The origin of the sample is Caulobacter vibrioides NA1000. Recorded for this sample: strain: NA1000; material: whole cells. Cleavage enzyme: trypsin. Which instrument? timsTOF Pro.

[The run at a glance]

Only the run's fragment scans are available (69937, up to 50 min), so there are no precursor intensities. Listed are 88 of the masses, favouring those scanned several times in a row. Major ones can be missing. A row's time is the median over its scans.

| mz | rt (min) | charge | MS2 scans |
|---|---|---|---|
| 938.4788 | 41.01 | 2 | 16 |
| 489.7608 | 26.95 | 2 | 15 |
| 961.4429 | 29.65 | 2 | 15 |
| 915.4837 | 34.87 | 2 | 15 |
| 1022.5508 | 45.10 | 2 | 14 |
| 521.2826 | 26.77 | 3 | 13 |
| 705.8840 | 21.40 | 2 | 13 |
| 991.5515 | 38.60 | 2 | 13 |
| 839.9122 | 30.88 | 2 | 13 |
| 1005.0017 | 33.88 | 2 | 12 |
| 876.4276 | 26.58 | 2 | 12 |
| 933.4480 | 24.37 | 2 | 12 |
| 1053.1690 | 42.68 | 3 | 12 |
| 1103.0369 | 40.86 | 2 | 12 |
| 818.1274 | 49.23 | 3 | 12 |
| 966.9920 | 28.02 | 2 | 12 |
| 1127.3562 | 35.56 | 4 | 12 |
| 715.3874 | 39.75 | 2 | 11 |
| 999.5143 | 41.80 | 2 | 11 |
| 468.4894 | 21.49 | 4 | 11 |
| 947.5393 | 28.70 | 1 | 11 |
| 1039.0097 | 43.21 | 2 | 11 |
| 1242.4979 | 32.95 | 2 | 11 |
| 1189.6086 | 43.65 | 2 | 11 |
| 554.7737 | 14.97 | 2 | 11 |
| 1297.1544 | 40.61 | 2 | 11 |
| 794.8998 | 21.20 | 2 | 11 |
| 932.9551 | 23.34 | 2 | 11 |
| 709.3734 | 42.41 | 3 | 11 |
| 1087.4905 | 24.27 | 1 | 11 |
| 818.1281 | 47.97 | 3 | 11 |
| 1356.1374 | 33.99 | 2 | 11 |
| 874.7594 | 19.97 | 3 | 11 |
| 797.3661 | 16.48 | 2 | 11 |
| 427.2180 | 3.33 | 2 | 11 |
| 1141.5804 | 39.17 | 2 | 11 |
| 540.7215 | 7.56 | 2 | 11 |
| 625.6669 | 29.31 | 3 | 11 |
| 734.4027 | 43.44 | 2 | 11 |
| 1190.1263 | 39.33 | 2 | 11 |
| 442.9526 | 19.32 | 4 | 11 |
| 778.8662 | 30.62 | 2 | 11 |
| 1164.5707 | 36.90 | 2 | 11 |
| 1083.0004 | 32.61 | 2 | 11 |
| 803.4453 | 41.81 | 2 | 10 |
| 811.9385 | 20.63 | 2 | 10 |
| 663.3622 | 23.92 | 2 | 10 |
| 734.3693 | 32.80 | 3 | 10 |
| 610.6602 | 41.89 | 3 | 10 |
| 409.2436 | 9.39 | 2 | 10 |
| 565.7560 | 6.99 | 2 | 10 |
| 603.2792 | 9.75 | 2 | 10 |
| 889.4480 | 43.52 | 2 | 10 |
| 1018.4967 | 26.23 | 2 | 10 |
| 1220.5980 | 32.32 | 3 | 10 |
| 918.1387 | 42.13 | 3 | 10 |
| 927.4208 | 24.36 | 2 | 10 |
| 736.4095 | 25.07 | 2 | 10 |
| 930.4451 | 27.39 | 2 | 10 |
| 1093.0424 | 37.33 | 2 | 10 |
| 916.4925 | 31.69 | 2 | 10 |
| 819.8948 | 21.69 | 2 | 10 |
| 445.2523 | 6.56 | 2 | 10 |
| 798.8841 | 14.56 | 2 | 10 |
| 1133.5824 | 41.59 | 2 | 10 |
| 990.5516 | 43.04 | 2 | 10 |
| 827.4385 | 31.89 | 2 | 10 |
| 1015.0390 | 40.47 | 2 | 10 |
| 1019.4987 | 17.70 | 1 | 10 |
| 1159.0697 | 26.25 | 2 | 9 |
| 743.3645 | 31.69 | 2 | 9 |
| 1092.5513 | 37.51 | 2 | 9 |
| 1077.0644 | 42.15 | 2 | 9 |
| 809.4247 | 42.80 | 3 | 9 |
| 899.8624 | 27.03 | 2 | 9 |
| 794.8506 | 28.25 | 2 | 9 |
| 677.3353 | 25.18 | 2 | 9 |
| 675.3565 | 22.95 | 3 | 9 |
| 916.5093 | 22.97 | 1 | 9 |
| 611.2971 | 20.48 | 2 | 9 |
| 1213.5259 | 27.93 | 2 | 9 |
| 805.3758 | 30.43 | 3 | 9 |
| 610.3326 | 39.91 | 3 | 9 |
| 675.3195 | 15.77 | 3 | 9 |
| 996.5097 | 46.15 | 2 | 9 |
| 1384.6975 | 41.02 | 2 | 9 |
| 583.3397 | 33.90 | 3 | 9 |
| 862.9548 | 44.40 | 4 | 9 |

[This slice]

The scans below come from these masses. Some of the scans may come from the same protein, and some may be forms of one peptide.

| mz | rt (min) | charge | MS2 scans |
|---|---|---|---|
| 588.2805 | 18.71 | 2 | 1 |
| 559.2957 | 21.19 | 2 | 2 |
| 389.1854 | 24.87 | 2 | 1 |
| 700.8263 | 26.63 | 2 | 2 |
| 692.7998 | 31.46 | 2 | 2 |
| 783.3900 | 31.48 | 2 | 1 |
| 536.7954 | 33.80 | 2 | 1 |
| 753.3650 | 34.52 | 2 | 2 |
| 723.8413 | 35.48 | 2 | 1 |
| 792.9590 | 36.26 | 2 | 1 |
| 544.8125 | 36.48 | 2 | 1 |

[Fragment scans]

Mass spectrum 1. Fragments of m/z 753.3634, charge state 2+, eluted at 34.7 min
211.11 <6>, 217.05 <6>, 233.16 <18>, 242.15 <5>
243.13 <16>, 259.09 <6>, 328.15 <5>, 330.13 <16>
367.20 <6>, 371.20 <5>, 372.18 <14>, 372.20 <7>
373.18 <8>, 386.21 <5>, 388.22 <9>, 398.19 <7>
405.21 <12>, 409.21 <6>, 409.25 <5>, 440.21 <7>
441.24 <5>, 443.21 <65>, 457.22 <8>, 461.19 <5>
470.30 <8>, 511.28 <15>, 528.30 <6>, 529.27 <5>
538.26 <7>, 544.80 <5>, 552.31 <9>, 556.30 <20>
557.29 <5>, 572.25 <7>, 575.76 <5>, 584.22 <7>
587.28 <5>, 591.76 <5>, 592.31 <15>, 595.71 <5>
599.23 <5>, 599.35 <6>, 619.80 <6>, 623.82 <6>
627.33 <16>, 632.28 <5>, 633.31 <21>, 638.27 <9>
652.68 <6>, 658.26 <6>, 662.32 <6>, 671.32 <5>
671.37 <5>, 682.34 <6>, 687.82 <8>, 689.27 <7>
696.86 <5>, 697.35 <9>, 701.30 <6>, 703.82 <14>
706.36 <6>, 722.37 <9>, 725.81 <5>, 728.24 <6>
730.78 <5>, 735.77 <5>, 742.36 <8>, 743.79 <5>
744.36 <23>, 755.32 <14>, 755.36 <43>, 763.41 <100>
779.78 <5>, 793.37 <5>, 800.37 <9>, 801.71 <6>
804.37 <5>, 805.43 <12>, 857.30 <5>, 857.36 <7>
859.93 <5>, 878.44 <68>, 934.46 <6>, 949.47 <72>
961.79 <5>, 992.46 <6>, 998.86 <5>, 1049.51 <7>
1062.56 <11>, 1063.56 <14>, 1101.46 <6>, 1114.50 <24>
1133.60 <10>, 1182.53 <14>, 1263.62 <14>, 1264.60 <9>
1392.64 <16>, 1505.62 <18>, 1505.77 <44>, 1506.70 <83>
Putative peptide: IEVDDEVNGFVNR 90%
Protein: Sensory/regulatory protein RpfC (CCNA_02752, A0A0H3CD08)
Fragment matches:
243.13  b2
371.20  y3-NH3
572.25  b5
592.31  y5
687.82  y12-H2O²⁺
701.30  b6
706.36  y6
744.36  prec-H2O²⁺
800.37  b7
805.43  y7
934.46  y8
1049.51  y9
1101.46  b10-NH3
1392.64  y12
Likely co-fragmented peptide: LEEALADPNLYTR (2+, m/z 752.89): b4 443.21, y4 552.31, b6 627.33, b7 742.36, y6 763.41, y7 878.44, y8 949.47, y9 1062.56, y10 1133.60

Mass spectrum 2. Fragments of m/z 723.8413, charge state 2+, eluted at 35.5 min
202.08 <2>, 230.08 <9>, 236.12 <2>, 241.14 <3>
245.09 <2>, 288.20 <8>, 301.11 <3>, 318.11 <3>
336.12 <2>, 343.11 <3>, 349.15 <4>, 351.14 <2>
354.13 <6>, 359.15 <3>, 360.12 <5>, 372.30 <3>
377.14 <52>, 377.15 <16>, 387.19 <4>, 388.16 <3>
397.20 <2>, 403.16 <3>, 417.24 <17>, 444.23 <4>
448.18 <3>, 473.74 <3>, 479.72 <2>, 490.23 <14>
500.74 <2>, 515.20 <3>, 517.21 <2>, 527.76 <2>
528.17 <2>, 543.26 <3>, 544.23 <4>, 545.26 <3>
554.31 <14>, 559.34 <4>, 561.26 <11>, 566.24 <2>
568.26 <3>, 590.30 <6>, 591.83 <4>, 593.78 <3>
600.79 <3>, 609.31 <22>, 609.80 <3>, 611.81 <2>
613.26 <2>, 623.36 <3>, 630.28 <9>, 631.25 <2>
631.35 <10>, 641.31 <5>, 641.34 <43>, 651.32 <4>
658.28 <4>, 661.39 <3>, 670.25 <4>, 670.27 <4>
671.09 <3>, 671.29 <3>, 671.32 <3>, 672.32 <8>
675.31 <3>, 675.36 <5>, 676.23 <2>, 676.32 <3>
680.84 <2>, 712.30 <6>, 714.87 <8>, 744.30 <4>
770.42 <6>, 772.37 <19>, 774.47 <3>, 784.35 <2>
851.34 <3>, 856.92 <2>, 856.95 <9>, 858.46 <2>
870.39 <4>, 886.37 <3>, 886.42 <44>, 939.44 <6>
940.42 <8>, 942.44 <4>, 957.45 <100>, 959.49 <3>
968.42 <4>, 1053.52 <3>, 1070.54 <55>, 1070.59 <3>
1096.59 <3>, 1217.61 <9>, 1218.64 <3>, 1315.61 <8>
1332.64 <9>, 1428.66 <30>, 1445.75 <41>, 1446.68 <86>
Putative peptide: NDFLANMSHEIR 99%
Protein: Sensory/regulatory protein RpfC (CCNA_02752, A0A0H3CD08)
Fragment matches:
202.08  a2
230.08  b2
288.20  y2
349.15  a3
360.12  b3-NH3
377.14  b3
417.24  y3
490.23  b4
543.26  b5-H2O
544.23  b5-NH3
554.31  y4
561.26  b5
600.79  y10-NH3²⁺
609.31  y10²⁺
641.34  y5
658.28  b6-NH3
675.31  b6
772.37  y6
886.42  y7
939.44  y8-H2O
940.42  y8-NH3
957.45  y8
1053.52  y9-NH3
1070.54  y9
1217.61  y10
1315.61  y11-NH3
1332.64  y11
1446.68  prec

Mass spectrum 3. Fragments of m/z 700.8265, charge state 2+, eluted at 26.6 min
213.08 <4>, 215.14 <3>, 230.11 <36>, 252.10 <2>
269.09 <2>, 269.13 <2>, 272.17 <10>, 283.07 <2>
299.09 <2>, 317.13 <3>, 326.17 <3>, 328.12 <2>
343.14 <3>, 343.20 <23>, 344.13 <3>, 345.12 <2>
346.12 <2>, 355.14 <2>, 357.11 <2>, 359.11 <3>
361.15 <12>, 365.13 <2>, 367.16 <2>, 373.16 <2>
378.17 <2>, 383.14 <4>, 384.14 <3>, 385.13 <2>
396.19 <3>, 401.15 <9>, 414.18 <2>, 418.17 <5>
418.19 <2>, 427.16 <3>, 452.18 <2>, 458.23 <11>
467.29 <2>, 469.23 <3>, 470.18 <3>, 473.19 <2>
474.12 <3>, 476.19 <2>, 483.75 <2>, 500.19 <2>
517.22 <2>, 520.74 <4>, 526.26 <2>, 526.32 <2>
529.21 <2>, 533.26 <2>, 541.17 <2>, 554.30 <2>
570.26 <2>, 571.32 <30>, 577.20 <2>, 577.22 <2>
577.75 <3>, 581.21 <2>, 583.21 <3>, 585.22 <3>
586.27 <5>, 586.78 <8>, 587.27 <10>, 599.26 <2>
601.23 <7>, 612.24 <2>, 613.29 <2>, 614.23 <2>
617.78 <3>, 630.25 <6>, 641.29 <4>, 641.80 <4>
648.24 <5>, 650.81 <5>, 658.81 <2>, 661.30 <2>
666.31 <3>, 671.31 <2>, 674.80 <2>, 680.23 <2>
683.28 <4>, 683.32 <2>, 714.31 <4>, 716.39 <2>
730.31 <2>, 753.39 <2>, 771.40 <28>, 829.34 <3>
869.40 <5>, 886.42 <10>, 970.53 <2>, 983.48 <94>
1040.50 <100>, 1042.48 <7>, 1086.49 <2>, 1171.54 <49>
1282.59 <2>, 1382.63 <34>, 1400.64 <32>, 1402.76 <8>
Putative peptide: TQMGPDAEIDAPR 99%
Protein: Sensory/regulatory protein RpfC (CCNA_02752, A0A0H3CD08)
Fragment matches:
213.08  b2-NH3
230.11  b2
272.17  y2
343.14  b3-H2O
343.20  y3
344.13  b3-NH3
361.15  b3
401.15  b4-NH3
418.17  b4
458.23  y4
571.32  y5
577.75  y11-NH3²⁺
586.27  y11²⁺
612.24  b6-H2O
630.25  b6
641.29  y12-H2O²⁺
641.80  y12-NH3²⁺
683.28  b7-H2O
753.39  y7-H2O
771.40  y7
869.40  y8-NH3
886.42  y8
983.48  y9
1040.50  y10
1171.54  y11
1400.64  prec

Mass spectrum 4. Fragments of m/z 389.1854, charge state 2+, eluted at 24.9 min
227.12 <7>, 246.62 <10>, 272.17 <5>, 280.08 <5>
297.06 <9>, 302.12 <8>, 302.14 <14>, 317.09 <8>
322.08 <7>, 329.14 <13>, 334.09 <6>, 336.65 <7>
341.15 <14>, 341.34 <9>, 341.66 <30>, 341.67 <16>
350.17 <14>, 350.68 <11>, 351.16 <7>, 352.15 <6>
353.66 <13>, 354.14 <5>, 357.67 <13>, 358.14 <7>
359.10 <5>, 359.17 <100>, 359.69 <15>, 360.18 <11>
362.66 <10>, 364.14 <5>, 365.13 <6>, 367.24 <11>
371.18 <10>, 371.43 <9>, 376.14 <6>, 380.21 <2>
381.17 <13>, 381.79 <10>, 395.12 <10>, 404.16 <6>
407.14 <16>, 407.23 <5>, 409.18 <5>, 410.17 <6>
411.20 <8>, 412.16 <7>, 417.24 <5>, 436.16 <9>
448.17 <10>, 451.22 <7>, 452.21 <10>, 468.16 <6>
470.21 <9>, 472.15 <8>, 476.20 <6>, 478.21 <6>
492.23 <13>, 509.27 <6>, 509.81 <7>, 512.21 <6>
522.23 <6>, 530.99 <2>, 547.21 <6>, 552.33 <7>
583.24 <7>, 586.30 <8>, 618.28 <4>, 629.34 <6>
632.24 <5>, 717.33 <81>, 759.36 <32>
Putative peptide: unassigned

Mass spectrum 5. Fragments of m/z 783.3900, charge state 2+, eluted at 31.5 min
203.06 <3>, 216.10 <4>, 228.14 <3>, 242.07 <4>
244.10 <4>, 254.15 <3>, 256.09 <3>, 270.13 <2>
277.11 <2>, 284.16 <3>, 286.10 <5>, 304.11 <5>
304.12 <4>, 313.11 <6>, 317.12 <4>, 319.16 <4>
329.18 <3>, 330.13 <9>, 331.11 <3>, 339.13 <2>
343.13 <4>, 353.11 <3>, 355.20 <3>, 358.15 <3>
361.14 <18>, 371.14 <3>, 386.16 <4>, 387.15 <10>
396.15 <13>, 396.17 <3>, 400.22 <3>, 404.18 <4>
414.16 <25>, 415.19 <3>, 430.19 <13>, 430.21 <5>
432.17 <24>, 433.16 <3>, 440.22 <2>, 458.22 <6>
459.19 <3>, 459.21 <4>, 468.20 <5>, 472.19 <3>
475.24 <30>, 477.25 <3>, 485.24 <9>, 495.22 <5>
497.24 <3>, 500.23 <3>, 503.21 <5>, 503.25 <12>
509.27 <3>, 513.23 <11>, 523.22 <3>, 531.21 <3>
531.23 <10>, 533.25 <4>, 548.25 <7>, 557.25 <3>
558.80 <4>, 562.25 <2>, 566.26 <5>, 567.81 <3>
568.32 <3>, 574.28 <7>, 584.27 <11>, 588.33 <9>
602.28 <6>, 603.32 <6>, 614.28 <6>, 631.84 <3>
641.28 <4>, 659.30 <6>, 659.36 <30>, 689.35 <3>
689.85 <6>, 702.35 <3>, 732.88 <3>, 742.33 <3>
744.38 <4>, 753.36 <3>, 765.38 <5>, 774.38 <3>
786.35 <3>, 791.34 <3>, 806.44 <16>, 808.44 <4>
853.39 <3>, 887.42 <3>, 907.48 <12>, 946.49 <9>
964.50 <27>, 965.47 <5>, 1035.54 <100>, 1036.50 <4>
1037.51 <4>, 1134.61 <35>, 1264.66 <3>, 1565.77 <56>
Putative peptide: TSDGAVAGTFAIYHR 99%
Protein: Sensory/regulatory protein RpfC (CCNA_02752, A0A0H3CD08)
Fragment matches:
228.14  int GAV
286.10  b3-H2O
304.11  b3
329.18  int VAGT
343.13  b4-H2O
361.14  b4
404.18  a5
414.16  b5-H2O
432.17  b5
458.22  y3-NH3
475.24  y3
503.25  a6
509.27  y9-H2O²⁺
513.23  b6-H2O
531.23  b6
558.80  y10-H2O²⁺
567.81  y10²⁺
574.28  a7
584.27  b7-H2O
588.33  y4
602.28  b7
603.32  y11²⁺
631.84  y12²⁺
641.28  b8-H2O
659.30  b8
659.36  y5
689.35  y13²⁺
742.33  b9-H2O
774.38  prec-H2O²⁺
806.44  y6
907.48  y7
946.49  y8-H2O
964.50  y8
1035.54  y9
1134.61  y10
1565.77  prec

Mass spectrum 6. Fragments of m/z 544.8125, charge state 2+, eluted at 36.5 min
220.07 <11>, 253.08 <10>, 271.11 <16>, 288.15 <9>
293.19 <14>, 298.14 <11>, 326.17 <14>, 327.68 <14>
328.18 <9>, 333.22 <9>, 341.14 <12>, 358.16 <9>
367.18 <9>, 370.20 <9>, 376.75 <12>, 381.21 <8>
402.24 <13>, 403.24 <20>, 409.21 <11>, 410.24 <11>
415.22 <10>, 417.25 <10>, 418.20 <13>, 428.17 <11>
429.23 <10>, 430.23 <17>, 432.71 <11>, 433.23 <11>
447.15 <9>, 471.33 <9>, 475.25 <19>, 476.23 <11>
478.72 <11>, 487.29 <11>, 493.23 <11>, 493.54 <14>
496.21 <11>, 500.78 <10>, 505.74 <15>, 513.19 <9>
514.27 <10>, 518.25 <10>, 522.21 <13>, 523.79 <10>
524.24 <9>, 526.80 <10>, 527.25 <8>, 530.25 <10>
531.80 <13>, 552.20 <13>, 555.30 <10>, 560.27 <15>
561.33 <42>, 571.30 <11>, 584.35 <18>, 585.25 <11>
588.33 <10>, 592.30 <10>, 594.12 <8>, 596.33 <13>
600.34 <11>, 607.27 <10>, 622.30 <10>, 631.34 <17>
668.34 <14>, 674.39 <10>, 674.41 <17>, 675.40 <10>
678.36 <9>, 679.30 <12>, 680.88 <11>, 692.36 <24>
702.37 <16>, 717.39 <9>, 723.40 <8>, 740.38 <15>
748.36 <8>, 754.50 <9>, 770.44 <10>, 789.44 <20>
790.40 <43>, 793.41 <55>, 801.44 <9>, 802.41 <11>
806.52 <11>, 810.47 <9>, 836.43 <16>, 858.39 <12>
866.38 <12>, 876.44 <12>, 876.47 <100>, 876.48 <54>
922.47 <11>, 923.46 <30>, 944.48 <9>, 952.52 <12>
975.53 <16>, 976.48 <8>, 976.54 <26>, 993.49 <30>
Putative peptide: LVSDILDVSK 99%
Protein: Sensory/regulatory protein RpfC (CCNA_02752, A0A0H3CD08)
Fragment matches:
333.22  y3
415.22  b4
430.23  y4-H2O
561.33  y5
674.41  y6
789.44  y7
876.47  y8
975.53  y9

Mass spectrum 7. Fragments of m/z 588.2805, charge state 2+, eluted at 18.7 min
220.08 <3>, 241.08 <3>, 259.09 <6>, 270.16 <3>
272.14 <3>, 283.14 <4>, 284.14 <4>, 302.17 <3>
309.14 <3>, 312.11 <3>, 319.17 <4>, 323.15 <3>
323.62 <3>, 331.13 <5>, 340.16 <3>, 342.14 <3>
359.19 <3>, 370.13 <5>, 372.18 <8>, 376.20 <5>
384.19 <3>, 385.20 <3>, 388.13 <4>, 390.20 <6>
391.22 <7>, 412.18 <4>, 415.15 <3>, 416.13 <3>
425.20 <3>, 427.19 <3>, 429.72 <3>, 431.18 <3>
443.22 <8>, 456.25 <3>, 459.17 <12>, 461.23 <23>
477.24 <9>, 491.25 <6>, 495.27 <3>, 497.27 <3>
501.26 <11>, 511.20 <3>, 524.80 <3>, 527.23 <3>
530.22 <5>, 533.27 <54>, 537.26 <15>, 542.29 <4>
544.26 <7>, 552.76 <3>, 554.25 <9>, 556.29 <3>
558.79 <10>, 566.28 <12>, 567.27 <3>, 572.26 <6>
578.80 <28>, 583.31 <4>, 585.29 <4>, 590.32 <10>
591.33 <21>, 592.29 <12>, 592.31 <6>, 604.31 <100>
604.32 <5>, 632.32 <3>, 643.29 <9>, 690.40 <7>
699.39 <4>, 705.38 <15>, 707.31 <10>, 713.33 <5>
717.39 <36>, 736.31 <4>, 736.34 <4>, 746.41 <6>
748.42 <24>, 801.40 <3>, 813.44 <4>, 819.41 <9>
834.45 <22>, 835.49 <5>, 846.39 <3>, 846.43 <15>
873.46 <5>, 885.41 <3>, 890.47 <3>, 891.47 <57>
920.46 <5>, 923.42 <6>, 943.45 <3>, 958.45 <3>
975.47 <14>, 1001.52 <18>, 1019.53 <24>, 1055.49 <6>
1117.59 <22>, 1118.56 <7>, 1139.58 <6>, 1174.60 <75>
Putative peptide: AEEELAASEAR 99%
Protein: Sensory/regulatory protein RpfC (CCNA_02752, A0A0H3CD08)
Fragment matches:
372.18  int EEL
388.13  int EEE
443.22  int EELA
459.17  b4
533.27  y5
544.26  a5
552.76  y10²⁺
572.26  b5
604.31  y6
643.29  b6
699.39  y7-H2O
717.39  y7
846.43  y8
958.45  y9-NH3
975.47  y9
Likely co-fragmented peptide: GPQGSGVISAGSR (2+, m/z 586.81): y3 319.17, b4 340.16, b5 427.19, y5 477.24, y8 746.41, y10 890.47

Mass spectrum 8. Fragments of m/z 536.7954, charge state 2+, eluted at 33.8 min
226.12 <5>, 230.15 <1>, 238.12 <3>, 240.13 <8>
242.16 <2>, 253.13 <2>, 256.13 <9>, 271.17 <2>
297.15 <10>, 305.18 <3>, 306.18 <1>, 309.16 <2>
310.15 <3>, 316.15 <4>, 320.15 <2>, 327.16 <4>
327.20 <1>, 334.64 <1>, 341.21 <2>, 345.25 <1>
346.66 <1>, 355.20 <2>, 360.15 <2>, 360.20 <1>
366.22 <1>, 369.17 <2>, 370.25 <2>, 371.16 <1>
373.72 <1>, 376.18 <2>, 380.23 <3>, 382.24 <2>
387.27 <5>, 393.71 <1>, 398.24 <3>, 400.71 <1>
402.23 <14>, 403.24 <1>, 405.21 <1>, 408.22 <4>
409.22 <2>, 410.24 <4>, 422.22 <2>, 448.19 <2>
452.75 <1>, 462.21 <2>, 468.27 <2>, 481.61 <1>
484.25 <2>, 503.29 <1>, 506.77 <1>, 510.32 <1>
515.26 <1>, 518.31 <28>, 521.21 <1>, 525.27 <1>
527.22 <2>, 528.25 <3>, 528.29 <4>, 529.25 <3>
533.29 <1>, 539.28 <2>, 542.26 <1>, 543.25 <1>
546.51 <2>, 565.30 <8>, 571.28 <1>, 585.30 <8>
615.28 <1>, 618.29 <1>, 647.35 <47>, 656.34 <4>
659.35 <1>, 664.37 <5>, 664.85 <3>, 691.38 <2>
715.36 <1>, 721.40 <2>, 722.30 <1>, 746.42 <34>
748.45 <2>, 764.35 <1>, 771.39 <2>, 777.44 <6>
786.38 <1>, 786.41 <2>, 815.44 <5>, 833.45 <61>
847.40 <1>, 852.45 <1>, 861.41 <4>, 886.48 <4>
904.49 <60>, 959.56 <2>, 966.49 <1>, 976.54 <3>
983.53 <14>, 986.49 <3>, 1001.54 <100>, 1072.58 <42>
Putative peptide: APASVEMVLR 99%
Protein: Uncharacterized protein (CCNA_02395, A0A0H3C9P1)
Fragment matches:
238.12  int PAS-H2O
240.13  b3
256.13  int PAS
309.16  b4-H2O
327.16  b4
355.20  int PASV
370.25  y3-NH3
373.72  y6²⁺
387.27  y3
408.22  b5-H2O
452.75  y8²⁺
518.31  y4
615.28  int PASVEM
647.35  y5
746.42  y6
815.44  y7-H2O
833.45  y7
886.48  y8-H2O
904.49  y8
983.53  y9-H2O
1001.54  y9
1072.58  prec

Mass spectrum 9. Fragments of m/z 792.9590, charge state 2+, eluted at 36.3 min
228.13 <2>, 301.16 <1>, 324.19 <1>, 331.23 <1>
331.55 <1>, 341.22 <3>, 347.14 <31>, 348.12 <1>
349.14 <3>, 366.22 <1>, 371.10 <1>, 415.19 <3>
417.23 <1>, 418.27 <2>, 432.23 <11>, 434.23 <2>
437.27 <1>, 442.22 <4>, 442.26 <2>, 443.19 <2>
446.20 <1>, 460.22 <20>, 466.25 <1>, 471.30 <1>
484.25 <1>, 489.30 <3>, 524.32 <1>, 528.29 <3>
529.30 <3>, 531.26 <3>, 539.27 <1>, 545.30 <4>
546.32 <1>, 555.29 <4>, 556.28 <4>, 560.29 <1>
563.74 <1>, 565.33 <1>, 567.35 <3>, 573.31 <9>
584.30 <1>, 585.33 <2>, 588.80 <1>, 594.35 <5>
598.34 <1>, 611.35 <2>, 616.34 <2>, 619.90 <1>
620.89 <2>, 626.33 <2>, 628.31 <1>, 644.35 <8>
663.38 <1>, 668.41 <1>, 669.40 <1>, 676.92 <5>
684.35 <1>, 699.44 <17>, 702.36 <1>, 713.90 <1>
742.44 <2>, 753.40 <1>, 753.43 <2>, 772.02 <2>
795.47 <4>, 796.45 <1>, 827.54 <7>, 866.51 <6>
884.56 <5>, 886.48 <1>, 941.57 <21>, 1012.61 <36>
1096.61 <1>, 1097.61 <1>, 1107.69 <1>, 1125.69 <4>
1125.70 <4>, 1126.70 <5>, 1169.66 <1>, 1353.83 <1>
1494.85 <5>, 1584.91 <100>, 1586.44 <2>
Putative peptide: TMNLIAGGKPLASALK 99%
Protein: Sensory/regulatory protein RpfC (CCNA_02752, A0A0H3CD08)
Fragment matches:
228.13  int NL
331.23  y3
341.22  int NLI
347.14  b3
418.27  y4
432.23  a4
442.22  b4-H2O
443.19  b4-NH3
460.22  b4
471.30  y10²⁺
489.30  y5
555.29  b5-H2O
556.28  b5-NH3
573.31  b5
619.90  y13²⁺
626.33  b6-H2O
644.35  b6
663.38  b14²⁺
668.41  y14-NH3²⁺
676.92  y14²⁺
684.35  b7-NH3
699.44  y7
742.44  y15²⁺
827.54  y8
884.56  y9
886.48  b9
941.57  y10
1012.61  y11
1096.61  b11
1097.61  b11 isotope
1107.69  y12-H2O
1125.70  y12
1126.70  y12 isotope
1584.91  prec

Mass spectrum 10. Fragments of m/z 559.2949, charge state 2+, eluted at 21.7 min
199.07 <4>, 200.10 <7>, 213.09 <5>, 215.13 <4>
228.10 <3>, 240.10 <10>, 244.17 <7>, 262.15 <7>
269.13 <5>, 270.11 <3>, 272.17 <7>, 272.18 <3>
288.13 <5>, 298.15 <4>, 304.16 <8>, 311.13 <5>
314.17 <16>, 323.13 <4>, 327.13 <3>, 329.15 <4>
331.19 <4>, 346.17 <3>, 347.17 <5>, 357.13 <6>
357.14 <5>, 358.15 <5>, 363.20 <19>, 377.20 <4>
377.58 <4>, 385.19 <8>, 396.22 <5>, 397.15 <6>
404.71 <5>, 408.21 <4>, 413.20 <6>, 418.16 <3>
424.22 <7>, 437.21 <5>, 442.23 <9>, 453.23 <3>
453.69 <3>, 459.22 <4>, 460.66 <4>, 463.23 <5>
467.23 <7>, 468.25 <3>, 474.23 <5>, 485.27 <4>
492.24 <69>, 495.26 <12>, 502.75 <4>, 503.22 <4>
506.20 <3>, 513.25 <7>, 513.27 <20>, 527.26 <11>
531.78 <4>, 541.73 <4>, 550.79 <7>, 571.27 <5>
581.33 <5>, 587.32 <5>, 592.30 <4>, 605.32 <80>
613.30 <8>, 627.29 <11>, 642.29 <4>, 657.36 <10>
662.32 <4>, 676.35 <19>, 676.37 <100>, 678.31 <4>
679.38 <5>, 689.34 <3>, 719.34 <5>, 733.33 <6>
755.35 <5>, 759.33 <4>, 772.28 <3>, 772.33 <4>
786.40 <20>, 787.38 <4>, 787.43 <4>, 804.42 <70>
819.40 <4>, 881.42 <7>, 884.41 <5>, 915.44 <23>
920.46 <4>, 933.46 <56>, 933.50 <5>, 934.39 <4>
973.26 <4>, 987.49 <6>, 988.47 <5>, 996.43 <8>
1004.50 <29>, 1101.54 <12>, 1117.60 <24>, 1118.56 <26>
Putative peptide: LAEQALETSR 99%
Protein: Sensory/regulatory protein RpfC (CCNA_02752, A0A0H3CD08)
Fragment matches:
262.15  y2
314.17  b3
329.15  int AEQ
346.17  y3-NH3
363.20  y3
424.22  b4-H2O
442.23  b4
467.23  y8²⁺
474.23  y4-H2O
492.24  y4
495.26  b5-H2O
502.75  y9²⁺
513.27  b5
550.79  prec-NH3²⁺
587.32  y5-H2O
605.32  y5
676.37  y6
786.40  y7-H2O
787.38  y7-NH3
804.42  y7
915.44  y8-H2O
933.46  y8
987.49  y9-NH3
1004.50  y9

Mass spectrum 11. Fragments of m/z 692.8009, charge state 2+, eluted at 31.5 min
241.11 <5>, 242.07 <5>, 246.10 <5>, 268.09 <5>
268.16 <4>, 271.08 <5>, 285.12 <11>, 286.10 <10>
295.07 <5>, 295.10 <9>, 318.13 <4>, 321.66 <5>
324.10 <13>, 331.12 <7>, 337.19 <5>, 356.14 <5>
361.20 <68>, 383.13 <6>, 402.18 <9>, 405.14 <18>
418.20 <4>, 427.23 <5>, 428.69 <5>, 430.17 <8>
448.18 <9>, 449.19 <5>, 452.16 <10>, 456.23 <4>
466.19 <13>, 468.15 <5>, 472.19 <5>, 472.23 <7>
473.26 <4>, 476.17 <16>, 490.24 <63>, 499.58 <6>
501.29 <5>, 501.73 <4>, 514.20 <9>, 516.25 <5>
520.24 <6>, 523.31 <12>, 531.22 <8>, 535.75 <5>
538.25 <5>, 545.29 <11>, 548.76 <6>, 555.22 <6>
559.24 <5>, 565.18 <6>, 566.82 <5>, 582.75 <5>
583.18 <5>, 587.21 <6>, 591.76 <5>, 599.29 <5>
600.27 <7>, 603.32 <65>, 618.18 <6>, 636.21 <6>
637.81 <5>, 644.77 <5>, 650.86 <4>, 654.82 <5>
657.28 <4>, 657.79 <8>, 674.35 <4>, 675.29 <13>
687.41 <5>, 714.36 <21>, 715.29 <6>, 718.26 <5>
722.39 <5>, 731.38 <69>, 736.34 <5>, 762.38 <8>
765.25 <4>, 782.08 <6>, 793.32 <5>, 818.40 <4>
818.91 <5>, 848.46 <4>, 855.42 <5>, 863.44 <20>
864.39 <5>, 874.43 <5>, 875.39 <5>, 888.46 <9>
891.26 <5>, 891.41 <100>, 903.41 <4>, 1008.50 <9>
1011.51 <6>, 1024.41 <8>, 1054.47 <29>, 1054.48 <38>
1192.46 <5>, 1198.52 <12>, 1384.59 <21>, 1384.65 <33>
Putative peptide: ADGSYC[+57.0215]QLEWR 99%
Protein: Sensory/regulatory protein RpfC (CCNA_02752, A0A0H3CD08)
Fragment matches:
324.10  int YC[+57.0215]
331.12  b4
361.20  y2
452.16  int YC[+57.0215]Q
472.23  y3-H2O
476.17  b5-H2O
490.24  y3
531.22  int C[+57.0215]QLE
603.32  y4
636.21  b6-H2O
657.28  y10²⁺
714.36  y5-NH3
731.38  y5
765.25  b7-NH3
891.41  y6
1024.41  b9
1054.48  y7
1192.46  b10-H2O
1198.52  y9
1384.59  prec

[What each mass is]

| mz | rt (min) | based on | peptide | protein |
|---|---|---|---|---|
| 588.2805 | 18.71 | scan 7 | AEEELAASEAR | Sensory/regulatory protein RpfC (A0A0H3CD08) |
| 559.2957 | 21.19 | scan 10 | LAEQALETSR | Sensory/regulatory protein RpfC (A0A0H3CD08) |
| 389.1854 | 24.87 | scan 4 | unknown | - |
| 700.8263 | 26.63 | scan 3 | TQMGPDAEIDAPR | Sensory/regulatory protein RpfC (A0A0H3CD08) |
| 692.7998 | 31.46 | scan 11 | ADGSYC[+57.0215]QLEWR | Sensory/regulatory protein RpfC (A0A0H3CD08) |
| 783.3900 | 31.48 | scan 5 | TSDGAVAGTFAIYHR | Sensory/regulatory protein RpfC (A0A0H3CD08) |
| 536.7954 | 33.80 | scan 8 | APASVEMVLR | Uncharacterized protein (A0A0H3C9P1) |
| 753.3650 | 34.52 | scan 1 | IEVDDEVNGFVNR | Sensory/regulatory protein RpfC (A0A0H3CD08) |
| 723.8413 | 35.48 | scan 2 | NDFLANMSHEIR | Sensory/regulatory protein RpfC (A0A0H3CD08) |
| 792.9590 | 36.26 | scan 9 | TMNLIAGGKPLASALK | Sensory/regulatory protein RpfC (A0A0H3CD08) |
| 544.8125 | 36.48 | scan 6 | LVSDILDVSK | Sensory/regulatory protein RpfC (A0A0H3CD08) |

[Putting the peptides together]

- Scans 1, 2, 3, 5, 6, 7, 9, 10 and 11: 9 peptides of Sensory/regulatory protein RpfC (CCNA_02752, A0A0H3CD08). These scans cover residues 13-28, 126-140, 169-179, 183-192, 256-268, 272-282, 322-333, 372-381 and 550-562 of its 690 residues.